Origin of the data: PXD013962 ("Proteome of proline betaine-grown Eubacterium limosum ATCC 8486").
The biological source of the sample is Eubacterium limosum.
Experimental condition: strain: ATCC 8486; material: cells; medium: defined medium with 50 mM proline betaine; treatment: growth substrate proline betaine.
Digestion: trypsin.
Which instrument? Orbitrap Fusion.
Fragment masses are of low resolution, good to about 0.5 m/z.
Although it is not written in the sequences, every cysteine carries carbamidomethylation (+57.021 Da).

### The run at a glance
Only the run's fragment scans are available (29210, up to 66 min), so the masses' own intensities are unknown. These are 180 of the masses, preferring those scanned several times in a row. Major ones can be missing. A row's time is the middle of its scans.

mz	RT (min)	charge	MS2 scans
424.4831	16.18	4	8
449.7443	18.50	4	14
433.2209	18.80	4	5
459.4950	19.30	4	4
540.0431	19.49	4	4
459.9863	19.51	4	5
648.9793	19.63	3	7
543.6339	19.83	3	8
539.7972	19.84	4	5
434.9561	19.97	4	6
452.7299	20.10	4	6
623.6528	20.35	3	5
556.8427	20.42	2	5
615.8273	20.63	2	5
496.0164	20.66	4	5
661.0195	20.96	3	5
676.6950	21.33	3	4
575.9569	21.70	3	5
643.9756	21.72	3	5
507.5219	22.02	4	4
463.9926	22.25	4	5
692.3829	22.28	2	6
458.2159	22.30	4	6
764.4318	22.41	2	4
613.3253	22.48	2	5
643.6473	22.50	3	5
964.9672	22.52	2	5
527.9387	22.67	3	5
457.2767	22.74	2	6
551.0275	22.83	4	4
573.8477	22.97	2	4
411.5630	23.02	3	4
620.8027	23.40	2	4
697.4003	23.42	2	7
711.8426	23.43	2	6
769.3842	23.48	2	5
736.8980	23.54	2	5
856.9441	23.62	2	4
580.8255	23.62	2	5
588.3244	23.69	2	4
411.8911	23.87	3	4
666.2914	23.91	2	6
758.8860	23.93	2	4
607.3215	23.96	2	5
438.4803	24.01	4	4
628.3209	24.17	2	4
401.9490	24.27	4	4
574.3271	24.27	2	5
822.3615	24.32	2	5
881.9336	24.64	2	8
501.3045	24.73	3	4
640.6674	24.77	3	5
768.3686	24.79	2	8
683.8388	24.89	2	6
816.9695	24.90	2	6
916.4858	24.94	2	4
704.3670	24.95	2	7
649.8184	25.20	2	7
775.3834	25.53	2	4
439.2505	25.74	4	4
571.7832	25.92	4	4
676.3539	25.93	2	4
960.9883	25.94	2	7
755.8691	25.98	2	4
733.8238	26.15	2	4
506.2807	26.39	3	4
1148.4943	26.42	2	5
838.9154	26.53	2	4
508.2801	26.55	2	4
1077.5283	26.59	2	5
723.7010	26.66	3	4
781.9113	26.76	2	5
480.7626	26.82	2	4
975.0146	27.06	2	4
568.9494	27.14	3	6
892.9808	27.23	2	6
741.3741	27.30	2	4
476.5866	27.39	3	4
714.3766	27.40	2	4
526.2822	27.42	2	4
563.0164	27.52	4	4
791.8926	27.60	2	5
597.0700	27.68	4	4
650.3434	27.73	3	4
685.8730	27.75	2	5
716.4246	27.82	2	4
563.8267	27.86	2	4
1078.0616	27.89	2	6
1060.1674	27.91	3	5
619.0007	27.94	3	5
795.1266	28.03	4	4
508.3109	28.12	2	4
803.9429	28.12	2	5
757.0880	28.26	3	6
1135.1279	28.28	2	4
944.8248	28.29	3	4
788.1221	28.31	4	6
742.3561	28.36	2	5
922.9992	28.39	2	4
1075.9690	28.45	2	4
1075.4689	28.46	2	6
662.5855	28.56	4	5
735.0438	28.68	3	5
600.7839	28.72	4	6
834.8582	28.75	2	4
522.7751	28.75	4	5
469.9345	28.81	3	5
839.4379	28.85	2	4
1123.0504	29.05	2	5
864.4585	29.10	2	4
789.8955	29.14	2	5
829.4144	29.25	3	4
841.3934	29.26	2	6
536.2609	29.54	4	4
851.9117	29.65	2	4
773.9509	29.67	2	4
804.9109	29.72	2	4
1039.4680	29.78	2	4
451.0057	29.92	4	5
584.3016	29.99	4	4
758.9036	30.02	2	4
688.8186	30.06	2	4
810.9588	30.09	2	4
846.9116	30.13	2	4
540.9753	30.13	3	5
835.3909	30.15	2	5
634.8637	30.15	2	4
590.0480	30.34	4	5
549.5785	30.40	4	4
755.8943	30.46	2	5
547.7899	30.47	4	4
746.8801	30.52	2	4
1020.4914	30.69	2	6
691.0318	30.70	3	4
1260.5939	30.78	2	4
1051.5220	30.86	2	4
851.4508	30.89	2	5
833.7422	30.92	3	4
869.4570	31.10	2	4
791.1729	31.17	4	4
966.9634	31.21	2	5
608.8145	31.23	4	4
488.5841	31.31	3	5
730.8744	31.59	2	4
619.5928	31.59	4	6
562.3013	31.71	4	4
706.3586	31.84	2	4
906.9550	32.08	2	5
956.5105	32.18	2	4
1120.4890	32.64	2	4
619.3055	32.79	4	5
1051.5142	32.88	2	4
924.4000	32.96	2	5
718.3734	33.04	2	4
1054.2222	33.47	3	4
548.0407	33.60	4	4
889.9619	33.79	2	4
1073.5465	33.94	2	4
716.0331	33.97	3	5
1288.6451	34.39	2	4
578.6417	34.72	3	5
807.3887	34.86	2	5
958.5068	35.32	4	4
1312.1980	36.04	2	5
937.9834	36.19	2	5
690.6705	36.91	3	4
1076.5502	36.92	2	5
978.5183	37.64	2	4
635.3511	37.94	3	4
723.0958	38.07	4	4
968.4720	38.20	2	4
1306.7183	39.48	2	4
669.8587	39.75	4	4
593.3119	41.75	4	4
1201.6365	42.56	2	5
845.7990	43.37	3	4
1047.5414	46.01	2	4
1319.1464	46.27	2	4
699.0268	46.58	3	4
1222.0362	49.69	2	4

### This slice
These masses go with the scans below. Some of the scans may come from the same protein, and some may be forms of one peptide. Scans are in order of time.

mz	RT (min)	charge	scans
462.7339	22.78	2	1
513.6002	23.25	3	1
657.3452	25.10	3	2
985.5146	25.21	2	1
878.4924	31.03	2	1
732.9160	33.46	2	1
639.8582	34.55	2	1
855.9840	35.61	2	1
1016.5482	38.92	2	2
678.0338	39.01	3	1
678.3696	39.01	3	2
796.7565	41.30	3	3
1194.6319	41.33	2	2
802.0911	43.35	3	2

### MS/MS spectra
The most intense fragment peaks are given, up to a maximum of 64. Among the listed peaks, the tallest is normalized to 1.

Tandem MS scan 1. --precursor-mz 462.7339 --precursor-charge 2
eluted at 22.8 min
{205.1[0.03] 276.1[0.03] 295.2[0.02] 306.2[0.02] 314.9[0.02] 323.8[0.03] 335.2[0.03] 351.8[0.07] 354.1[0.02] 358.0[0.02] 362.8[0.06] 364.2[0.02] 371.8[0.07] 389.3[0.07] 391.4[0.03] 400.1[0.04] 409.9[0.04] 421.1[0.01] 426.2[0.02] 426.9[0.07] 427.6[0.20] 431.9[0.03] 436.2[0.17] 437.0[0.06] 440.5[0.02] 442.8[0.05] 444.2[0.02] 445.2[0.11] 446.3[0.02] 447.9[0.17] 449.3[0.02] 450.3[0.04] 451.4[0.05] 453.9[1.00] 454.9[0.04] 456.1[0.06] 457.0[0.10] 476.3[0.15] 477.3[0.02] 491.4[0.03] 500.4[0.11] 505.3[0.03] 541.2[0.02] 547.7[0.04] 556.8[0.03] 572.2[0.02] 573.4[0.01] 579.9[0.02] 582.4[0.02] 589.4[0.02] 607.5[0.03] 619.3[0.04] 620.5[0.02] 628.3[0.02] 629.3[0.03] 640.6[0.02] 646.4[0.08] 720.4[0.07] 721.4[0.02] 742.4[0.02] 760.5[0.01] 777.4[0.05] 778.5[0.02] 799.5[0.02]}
Assignments: 205.1 is b2 | 335.2 is y3 | 453.9 is p-H2O^2+ | 505.3 is y5 | 572.2 is b6-H2O | 629.3 is b7-H2O | 720.4 is y7 | 721.4 is y7 13C | 777.4 is y8
ID: FGTNGLGMK [very strong, 99%]
Source protein: V-type ATP synthase subunit F (B2M23_17665, A0AAC9QXC4)

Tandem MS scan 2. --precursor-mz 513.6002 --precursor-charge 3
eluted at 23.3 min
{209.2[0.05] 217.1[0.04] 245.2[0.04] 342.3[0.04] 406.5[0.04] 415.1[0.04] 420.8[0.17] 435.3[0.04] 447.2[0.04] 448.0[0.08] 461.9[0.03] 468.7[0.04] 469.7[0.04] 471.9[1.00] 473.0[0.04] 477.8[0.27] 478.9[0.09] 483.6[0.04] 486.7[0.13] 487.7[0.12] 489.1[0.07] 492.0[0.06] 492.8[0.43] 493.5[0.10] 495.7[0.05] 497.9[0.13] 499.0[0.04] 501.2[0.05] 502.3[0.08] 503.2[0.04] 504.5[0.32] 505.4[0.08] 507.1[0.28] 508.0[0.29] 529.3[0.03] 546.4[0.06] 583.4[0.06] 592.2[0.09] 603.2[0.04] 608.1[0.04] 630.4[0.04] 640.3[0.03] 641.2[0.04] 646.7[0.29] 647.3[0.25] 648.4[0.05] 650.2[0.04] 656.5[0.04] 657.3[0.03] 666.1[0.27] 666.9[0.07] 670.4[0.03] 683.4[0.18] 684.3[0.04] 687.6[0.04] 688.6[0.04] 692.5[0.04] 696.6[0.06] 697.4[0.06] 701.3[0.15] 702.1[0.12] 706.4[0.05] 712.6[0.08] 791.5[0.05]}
Assignments: 209.2 is b2 | 546.4 is y5 | 592.2 is y10^2+ | 666.1 is y11^2+ | 670.4 is b6 | 683.4 is y6 | 684.3 is y6 13C | 701.3 is y12^2+
ID: HAFLNSWHQTGLK [very strong, 99%]
Source protein: Magnesium-transporting ATPase, P-type 1 (B2M23_09480, A0AAC9W378)

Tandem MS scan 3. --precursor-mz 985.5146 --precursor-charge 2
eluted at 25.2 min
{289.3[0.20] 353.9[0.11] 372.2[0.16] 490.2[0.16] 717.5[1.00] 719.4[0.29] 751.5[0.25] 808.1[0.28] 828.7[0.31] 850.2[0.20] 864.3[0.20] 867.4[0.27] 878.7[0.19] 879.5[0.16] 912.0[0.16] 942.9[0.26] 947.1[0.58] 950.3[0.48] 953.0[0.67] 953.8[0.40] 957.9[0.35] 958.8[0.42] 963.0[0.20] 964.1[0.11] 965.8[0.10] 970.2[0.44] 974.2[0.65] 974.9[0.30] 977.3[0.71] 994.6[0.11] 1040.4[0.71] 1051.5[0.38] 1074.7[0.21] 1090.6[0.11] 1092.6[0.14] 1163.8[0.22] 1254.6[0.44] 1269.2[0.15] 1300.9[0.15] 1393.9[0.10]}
Assignments: 289.3 is y2 | 717.5 is y7 | 878.7 is b10 | 1074.7 is y10-H2O | 1090.6 is b12 | 1092.6 is y10 | 1163.8 is y11 | 1300.9 is y12 | 1393.9 is b15-H2O
ID: GGIAQSGVHAVIYGTAAQNR [strong, 90%]
Source protein: D-lactate dehydrogenase (cytochrome) (B2M23_12030, A0AAC9QV86)

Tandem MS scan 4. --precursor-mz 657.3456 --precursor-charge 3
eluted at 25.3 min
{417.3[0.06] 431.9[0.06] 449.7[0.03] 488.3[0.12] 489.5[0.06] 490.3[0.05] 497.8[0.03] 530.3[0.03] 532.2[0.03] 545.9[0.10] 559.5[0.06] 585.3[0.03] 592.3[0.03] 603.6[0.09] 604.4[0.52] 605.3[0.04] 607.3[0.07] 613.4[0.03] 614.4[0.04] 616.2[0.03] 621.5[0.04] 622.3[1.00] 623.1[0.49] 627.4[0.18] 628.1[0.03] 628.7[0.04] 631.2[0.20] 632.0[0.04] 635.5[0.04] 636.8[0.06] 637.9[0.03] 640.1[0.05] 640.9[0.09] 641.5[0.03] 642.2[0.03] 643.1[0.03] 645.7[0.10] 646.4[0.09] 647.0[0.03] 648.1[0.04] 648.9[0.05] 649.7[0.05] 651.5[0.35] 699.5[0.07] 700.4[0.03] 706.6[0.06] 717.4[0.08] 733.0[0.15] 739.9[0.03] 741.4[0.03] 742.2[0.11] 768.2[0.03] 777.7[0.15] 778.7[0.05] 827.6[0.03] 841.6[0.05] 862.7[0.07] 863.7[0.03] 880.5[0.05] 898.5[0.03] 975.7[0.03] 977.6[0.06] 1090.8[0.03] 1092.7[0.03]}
Assignments: 417.3 is y3 | 488.3 is y4 | 545.9 is b12^2+ | 627.4 is b13^2+ | 699.5 is y7-H2O | 717.4 is y7 | 733.0 is b16-H2O^2+ | 742.2 is b16^2+ | 777.7 is b17^2+ | 880.5 is y8 | 977.6 is b11 | 1092.7 is y10
ID: GGIAQSGVHAVIYGTAAQNR [very strong, 99%]
Source protein: D-lactate dehydrogenase (cytochrome) (B2M23_12030, A0AAC9QV86)

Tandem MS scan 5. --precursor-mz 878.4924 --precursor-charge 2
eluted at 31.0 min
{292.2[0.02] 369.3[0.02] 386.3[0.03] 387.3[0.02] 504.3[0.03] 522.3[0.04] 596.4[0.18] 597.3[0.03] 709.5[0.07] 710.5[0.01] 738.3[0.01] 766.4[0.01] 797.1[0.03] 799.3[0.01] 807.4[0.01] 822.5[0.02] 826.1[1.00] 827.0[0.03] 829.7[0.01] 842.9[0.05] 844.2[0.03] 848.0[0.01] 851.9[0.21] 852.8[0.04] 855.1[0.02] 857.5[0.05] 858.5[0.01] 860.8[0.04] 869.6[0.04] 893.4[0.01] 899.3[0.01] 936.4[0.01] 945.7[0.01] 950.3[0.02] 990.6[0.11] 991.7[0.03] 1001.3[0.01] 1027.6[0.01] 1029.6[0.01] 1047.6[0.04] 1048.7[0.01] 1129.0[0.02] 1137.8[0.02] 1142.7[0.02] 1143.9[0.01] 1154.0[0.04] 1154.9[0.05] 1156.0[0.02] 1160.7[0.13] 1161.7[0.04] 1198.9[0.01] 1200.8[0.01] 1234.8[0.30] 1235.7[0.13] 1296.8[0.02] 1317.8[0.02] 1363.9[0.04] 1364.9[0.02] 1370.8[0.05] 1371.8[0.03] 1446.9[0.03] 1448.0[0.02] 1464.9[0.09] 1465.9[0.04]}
Assignments: 386.3 is y3 | 504.3 is b4-H2O | 522.3 is b4 | 596.4 is y5 | 597.3 is y5 13C | 709.5 is y6 | 710.5 is y6 13C | 797.1 is y14^2+ | 869.6 is p-H2O^2+ | 990.6 is y9 | 991.7 is y9 13C | 1047.6 is b9 | 1048.7 is b9 13C | 1137.8 is y10 | 1160.7 is b10 | 1161.7 is b10 13C | 1234.8 is y11 | 1235.7 is y11 13C | 1363.9 is y12 | 1364.9 is y12 13C | 1370.8 is b12 | 1371.8 is b12 13C | 1446.9 is y13-H2O | 1448.0 is y13-H2O 13C | 1464.9 is y13 | 1465.9 is y13 13C
ID: YKTEPFPAIIPIPNR [very strong, 99%]
Source protein: V-type ATP synthase subunit F (B2M23_17665, A0AAC9QXC4)

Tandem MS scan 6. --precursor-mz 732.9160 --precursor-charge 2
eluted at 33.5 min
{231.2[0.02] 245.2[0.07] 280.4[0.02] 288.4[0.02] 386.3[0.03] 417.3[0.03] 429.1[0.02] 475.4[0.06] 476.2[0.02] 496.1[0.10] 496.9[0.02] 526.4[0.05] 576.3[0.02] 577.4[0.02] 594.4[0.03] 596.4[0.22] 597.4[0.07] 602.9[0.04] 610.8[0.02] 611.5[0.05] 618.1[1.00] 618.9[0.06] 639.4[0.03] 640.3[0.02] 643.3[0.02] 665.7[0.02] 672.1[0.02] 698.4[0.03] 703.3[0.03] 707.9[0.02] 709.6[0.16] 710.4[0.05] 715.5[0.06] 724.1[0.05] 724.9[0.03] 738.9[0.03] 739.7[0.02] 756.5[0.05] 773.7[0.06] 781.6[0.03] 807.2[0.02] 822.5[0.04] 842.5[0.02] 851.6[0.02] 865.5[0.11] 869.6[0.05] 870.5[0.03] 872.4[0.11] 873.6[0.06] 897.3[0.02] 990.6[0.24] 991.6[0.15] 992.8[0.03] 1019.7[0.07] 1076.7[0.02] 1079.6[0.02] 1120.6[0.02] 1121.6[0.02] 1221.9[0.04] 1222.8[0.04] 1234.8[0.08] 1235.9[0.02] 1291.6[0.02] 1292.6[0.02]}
Against scan 5, this peptide measures about 291.15 Da lighter. Shared peaks include that scan's y3, y5, y6, y9 and y11. Moved by the same mass: that scan's b4 to 231.2 (b2 here), b9 to 756.5 (b7 here), b10 to 869.6 (b8 here), b12 to 1079.6 (b10 here).
Assignments: 231.2 is b2 | 386.3 is y3 | 475.4 is b4 | 476.2 is b4 13C | 496.1 is y9^2+ | 596.4 is y5 | 597.4 is y5 13C | 618.1 is y11^2+ | 643.3 is b6 | 709.6 is y6 | 710.4 is y6 13C | 724.1 is p-H2O^2+ | 756.5 is b7 | 822.5 is y7 | 851.6 is b8-H2O | 869.6 is b8 | 870.5 is b8 13C | 990.6 is y9 | 991.6 is y9 13C | 1079.6 is b10 | 1234.8 is y11 | 1235.9 is y11 13C
ID: TEPFPAIIPIPNR [very strong, 99%]
Source protein: V-type ATP synthase subunit F (B2M23_17665, A0AAC9QXC4)

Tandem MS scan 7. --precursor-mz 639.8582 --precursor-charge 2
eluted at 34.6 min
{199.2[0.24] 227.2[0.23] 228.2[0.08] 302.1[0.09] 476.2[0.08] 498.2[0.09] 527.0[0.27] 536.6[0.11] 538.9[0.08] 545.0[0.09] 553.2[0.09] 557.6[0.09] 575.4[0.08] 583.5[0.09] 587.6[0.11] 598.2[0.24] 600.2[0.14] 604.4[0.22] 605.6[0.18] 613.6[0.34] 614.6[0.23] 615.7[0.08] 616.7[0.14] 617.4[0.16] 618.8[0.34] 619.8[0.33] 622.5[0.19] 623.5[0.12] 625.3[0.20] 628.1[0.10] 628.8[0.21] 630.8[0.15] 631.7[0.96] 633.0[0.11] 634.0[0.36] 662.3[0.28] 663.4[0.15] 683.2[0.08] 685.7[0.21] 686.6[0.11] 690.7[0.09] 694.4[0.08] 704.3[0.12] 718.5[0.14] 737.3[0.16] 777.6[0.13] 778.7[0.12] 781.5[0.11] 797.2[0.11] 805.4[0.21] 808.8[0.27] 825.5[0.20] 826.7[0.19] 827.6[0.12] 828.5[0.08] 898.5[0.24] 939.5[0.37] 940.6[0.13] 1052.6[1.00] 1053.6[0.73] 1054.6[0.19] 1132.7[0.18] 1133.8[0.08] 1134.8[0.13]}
Assignments: 199.2 is a2 | 227.2 is b2 | 527.0 is y8^2+ | 575.4 is y4 | 583.5 is y9^2+ | 617.4 is b5 | 630.8 is p-H2O^2+ | 631.7 is p-NH3^2+ | 662.3 is y5 | 663.4 is y5 13C | 704.3 is b6 | 825.5 is y6 | 939.5 is y7 | 940.6 is y7 13C | 1052.6 is y8 | 1053.6 is y8 13C | 1132.7 is b9 | 1133.8 is b9 13C
ID: LILNYSEWLK [very strong, 99%]
Source protein: Cell filamentation protein Fic (B2M23_16430, A0AAC9QWR1)

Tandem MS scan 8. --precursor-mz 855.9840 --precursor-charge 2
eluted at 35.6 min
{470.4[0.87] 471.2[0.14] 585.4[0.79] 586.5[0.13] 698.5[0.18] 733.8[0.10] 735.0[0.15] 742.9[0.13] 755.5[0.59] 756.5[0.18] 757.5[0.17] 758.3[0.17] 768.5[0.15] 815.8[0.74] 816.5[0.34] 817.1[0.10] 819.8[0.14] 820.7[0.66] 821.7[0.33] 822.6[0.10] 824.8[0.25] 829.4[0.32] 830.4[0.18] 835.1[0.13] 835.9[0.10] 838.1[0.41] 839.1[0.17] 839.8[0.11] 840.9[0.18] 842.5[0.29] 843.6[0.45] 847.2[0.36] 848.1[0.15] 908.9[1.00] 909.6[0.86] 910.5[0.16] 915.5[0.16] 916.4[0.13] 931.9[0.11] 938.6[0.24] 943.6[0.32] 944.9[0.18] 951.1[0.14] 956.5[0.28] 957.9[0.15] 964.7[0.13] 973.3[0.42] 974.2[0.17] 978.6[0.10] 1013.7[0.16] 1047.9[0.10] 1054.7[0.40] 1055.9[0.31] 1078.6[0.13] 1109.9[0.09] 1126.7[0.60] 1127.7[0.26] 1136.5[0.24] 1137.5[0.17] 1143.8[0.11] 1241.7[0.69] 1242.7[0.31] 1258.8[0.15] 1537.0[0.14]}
Assignments: 470.4 is y4 | 471.2 is y4 13C | 585.4 is y5 | 586.5 is y5 13C | 698.5 is y6 | 742.9 is y14^2+ | 755.5 is y7 | 756.5 is y7 13C | 768.5 is b7 | 842.5 is y8 | 847.2 is p-H2O^2+ | 938.6 is b9-H2O | 943.6 is y9 | 956.5 is b9 | 1013.7 is b10 | 1126.7 is b11 | 1127.7 is b11 13C | 1241.7 is b12 | 1242.7 is b12 13C | 1258.8 is y12 | 1537.0 is b15
ID: LLILDEATSGLDPVVR [very strong, 99%]
Source protein: ABC transporter (B2M23_15080, A0AAC9W458)

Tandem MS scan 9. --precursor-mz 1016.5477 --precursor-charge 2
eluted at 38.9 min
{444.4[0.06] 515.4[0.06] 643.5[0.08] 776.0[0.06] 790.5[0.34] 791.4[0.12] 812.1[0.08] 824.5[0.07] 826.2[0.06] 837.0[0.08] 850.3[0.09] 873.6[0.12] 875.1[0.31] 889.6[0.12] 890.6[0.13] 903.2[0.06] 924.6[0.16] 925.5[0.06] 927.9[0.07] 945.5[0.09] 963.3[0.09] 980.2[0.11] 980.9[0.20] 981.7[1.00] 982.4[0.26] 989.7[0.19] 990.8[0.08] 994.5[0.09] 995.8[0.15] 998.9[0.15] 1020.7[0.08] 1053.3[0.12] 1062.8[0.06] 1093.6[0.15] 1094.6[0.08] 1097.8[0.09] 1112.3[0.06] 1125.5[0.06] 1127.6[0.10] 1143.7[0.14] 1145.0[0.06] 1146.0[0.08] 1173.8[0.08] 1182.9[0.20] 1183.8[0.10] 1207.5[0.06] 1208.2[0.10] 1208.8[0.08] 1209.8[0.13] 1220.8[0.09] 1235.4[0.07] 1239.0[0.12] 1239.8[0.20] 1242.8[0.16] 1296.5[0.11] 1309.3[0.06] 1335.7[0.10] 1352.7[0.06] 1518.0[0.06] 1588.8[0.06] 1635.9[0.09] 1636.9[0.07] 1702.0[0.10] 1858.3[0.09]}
Assignments: 444.4 is y4 | 515.4 is y5 | 643.5 is y6 | 790.5 is y7 | 791.4 is y7 13C | 875.1 is y16^2+ | 889.6 is y8 | 924.6 is y17^2+ | 994.5 is b10-H2O | 1020.7 is y9 | 1125.5 is b11-H2O | 1143.7 is b11 | 1220.8 is y11 | 1242.8 is b12 | 1335.7 is y12 | 1518.0 is b14 | 1588.8 is b15 | 1635.9 is y15 | 1636.9 is y15 13C | 1702.0 is b16 | 1858.3 is b18
ID: LAVIGDQDSIMVFQALGVR [very strong, 99%]
Source protein: V-type ATP synthase subunit F (B2M23_17665, A0AAC9QXC4)

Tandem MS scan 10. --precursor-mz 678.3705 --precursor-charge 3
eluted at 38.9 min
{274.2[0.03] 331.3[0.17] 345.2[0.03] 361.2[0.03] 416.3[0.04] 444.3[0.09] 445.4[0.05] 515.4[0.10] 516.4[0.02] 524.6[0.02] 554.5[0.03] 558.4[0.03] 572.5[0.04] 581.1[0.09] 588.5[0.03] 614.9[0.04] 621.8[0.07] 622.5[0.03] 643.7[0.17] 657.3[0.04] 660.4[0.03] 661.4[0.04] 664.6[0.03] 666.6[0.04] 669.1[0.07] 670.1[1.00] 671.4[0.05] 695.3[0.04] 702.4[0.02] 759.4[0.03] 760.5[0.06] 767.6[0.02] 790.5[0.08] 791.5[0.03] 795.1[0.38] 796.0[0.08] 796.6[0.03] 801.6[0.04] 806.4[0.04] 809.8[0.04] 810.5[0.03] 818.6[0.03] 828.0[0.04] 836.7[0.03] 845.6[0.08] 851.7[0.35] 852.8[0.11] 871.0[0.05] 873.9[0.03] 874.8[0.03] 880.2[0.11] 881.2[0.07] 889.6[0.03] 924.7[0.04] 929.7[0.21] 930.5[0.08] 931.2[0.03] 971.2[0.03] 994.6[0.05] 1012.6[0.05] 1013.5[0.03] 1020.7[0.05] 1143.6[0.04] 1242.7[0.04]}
Assignments: 274.2 is y2 | 331.3 is y3 | 444.3 is y4 | 515.4 is y5 | 516.4 is y5 13C | 572.5 is b11^2+ | 621.8 is b12^2+ | 759.4 is b14^2+ | 790.5 is y7 | 791.5 is y7 13C | 795.1 is b15^2+ | 818.6 is y15^2+ | 851.7 is b16^2+ | 880.2 is b17^2+ | 889.6 is y8 | 924.7 is y17^2+ | 929.7 is b18^2+ | 1012.6 is b10 | 1013.5 is b10 13C | 1020.7 is y9 | 1143.6 is b11 | 1242.7 is b12
ID: LAVIGDQDSIMVFQALGVR with an M+1 precursor [very strong, 99%]
Source protein: V-type ATP synthase subunit F (B2M23_17665, A0AAC9QXC4)

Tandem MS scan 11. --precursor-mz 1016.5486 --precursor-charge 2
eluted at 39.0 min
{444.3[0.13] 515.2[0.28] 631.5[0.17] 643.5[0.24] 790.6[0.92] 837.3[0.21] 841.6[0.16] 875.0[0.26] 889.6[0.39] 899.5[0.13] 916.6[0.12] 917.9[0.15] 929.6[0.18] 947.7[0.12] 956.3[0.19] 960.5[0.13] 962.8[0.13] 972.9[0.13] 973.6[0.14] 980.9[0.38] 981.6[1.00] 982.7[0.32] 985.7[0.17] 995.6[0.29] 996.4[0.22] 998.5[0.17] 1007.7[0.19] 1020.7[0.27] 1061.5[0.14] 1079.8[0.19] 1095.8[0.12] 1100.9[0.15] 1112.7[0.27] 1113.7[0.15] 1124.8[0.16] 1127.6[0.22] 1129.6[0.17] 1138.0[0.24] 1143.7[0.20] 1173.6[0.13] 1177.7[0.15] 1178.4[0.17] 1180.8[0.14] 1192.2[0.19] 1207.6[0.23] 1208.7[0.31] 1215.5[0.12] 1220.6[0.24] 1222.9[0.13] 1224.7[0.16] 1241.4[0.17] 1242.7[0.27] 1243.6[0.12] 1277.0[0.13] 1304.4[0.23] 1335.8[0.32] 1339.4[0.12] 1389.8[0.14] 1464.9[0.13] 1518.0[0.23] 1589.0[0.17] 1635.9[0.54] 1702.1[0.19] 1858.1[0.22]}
Same precursor as scan 9 and at about the same time. The peaks in common include that scan's y6, y7, y8, y9, y11, y12, y15 and y16^2+.
Assignments: 444.3 is y4 | 515.2 is y5 | 643.5 is y6 | 790.6 is y7 | 875.0 is y16^2+ | 889.6 is y8 | 899.5 is b9 | 995.6 is b10-NH3 | 996.4 is b10-NH3 13C | 1007.7 is p-H2O^2+ | 1020.7 is y9 | 1143.7 is b11 | 1220.6 is y11 | 1224.7 is b12-H2O | 1242.7 is b12 | 1243.6 is b12 13C | 1335.8 is y12 | 1389.8 is b13 | 1518.0 is b14 | 1589.0 is b15 | 1635.9 is y15 | 1702.1 is b16 | 1858.1 is b18
ID: LAVIGDQDSIMVFQALGVR [very strong, 99%]
Source protein: V-type ATP synthase subunit F (B2M23_17665, A0AAC9QXC4)

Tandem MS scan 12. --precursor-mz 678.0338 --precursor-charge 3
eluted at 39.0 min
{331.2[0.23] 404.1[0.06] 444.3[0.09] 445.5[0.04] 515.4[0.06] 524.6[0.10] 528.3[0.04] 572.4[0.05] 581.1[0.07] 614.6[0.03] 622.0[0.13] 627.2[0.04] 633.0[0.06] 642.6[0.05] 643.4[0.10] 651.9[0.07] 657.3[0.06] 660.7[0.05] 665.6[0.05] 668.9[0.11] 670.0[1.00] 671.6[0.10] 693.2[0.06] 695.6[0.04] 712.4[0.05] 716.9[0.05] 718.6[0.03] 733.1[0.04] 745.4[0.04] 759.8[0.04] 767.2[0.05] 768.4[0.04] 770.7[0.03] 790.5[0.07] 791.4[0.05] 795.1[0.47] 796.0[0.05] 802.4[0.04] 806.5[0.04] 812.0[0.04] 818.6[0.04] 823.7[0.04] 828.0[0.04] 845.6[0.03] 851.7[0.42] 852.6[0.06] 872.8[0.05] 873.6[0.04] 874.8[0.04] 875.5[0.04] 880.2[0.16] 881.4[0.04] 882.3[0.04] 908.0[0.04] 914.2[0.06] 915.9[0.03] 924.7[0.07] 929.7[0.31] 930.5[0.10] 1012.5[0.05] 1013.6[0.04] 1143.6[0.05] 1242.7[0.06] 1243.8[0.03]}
Same neutral mass as scan 9, at another charge and at about the same time. The peaks in common include that scan's b11, b12, y4, y5, y6 and y7.
Assignments: 331.2 is y3 | 444.3 is y4 | 515.4 is y5 | 572.4 is b11^2+ | 622.0 is b12^2+ | 643.4 is y6 | 790.5 is y7 | 795.1 is b15^2+ | 851.7 is b16^2+ | 880.2 is b17^2+ | 929.7 is b18^2+ | 1012.5 is b10 | 1013.6 is b10 13C | 1143.6 is b11 | 1242.7 is b12 | 1243.8 is b12 13C
ID: LAVIGDQDSIMVFQALGVR [very strong, 99%]
Source protein: V-type ATP synthase subunit F (B2M23_17665, A0AAC9QXC4)

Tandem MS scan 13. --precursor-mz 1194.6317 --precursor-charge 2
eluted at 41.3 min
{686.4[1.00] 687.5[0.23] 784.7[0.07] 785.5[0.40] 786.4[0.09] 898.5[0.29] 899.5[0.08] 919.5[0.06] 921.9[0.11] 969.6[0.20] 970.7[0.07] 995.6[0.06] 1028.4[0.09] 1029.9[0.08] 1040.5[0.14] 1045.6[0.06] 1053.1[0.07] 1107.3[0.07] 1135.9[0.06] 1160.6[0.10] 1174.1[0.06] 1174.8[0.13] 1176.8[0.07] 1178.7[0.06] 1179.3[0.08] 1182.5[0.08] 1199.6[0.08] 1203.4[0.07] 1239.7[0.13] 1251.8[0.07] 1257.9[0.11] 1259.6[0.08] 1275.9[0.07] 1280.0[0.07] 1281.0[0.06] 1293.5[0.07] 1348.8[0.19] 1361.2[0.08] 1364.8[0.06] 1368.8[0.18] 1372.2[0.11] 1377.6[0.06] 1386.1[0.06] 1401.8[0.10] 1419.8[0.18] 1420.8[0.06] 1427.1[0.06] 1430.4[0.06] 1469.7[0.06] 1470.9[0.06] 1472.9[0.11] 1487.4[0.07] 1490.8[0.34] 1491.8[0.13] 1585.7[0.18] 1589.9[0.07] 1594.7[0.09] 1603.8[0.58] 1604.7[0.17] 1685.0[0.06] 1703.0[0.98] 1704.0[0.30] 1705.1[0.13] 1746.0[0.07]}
Assignments: 686.4 is y6 | 687.5 is y6 13C | 785.5 is y7 | 786.4 is y7 13C | 898.5 is y8 | 899.5 is y8 13C | 919.5 is b8 | 969.6 is y9 | 970.7 is y9 13C | 1040.5 is y10 | 1239.7 is y12 | 1348.8 is b12 | 1368.8 is y13 | 1401.8 is b13-H2O | 1419.8 is b13 | 1420.8 is b13 13C | 1490.8 is b14 | 1491.8 is b14 13C | 1603.8 is b15 | 1604.7 is b15 13C | 1685.0 is b16-H2O | 1703.0 is b16 | 1704.0 is b16 13C | 1746.0 is y16
ID: EETAVIYITEQAAALVPEAIEK [strong, 90%]
Source protein: V-type ATP synthase subunit F (B2M23_17665, A0AAC9QXC4)

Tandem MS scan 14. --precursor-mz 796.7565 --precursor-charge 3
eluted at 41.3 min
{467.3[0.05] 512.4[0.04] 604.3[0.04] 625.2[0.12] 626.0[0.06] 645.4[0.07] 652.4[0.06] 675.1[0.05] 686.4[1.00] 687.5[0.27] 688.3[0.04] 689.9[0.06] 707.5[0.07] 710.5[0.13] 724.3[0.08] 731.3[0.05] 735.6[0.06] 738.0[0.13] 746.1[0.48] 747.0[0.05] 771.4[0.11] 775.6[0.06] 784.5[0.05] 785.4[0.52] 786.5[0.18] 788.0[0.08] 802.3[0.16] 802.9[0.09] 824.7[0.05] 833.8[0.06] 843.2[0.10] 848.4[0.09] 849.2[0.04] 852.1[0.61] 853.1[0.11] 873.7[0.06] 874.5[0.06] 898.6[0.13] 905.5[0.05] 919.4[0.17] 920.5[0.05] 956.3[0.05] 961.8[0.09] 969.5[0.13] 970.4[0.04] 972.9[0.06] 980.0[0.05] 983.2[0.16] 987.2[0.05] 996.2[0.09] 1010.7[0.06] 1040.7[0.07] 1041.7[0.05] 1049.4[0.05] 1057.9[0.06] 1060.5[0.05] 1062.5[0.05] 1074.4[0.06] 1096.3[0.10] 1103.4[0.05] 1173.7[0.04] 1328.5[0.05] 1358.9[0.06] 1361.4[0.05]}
Same neutral mass as scan 13, in a different charge state and at about the same time. The peaks in common include that scan's b8, y6, y7, y8, y9 and y10.
Assignments: 686.4 is y6 | 687.5 is y6 13C | 710.5 is b13^2+ | 735.6 is y14^2+ | 746.1 is b14^2+ | 785.4 is y7 | 786.5 is y7 13C | 802.3 is b15^2+ | 843.2 is b16-H2O^2+ | 852.1 is b16^2+ | 873.7 is y16^2+ | 898.6 is y8 | 919.4 is b8 | 920.5 is b8 13C | 969.5 is y9 | 970.4 is y9 13C | 1040.7 is y10 | 1041.7 is y10 13C
ID: EETAVIYITEQAAALVPEAIEK [strong, 90%]
Source protein: V-type ATP synthase subunit F (B2M23_17665, A0AAC9QXC4)

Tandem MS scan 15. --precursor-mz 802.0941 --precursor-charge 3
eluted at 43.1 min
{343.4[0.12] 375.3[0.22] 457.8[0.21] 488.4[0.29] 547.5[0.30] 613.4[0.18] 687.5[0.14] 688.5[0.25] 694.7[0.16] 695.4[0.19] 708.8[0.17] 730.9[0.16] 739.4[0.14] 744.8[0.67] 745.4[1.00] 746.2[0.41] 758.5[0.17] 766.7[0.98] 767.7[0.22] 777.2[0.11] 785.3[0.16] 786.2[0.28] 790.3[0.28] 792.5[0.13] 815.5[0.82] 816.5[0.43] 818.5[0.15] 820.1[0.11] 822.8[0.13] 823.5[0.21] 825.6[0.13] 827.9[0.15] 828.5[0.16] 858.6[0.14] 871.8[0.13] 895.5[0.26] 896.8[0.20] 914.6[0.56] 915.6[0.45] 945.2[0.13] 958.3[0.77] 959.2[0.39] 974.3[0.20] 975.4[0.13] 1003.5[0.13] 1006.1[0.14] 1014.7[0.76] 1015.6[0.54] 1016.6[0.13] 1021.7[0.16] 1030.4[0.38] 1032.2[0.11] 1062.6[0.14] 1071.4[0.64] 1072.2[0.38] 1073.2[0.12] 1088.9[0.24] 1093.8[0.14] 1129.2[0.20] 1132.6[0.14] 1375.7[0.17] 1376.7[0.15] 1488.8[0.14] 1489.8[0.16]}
Assignments: nothing assigned
ID: not identified

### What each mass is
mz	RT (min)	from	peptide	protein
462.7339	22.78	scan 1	FGTNGLGMK	V-type ATP synthase subunit F (A0AAC9QXC4)
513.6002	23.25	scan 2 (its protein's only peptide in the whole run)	HAFLNSWHQTGLK	Magnesium-transporting ATPase, P-type 1 (A0AAC9W378) (rests on one peptide)
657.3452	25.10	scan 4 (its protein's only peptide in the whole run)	GGIAQSGVHAVIYGTAAQNR	D-lactate dehydrogenase (cytochrome) (A0AAC9QV86) (rests on one peptide)
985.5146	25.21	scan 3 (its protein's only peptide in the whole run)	GGIAQSGVHAVIYGTAAQNR	D-lactate dehydrogenase (cytochrome) (A0AAC9QV86) (rests on one peptide)
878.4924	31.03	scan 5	YKTEPFPAIIPIPNR	V-type ATP synthase subunit F (A0AAC9QXC4)
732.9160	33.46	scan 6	TEPFPAIIPIPNR	V-type ATP synthase subunit F (A0AAC9QXC4)
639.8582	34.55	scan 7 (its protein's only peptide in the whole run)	LILNYSEWLK	Cell filamentation protein Fic (A0AAC9QWR1) (rests on one peptide)
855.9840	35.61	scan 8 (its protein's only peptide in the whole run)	LLILDEATSGLDPVVR	ABC transporter (A0AAC9W458) (rests on one peptide)
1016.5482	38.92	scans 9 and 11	LAVIGDQDSIMVFQALGVR	V-type ATP synthase subunit F (A0AAC9QXC4)
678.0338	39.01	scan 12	LAVIGDQDSIMVFQALGVR	V-type ATP synthase subunit F (A0AAC9QXC4)
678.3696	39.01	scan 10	LAVIGDQDSIMVFQALGVR with an M+1 precursor	V-type ATP synthase subunit F (A0AAC9QXC4)
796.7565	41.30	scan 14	EETAVIYITEQAAALVPEAIEK	V-type ATP synthase subunit F (A0AAC9QXC4)
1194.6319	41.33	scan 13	EETAVIYITEQAAALVPEAIEK	V-type ATP synthase subunit F (A0AAC9QXC4)
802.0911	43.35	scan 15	unlabelled	-

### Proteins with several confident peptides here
- Scans 1, 5, 6, 9, 10, 11, 12, 13 and 14: 5 peptides of V-type ATP synthase subunit F (B2M23_17665, A0AAC9QXC4). These scans cover residues 7-25 and 45-90 of its 105 residues.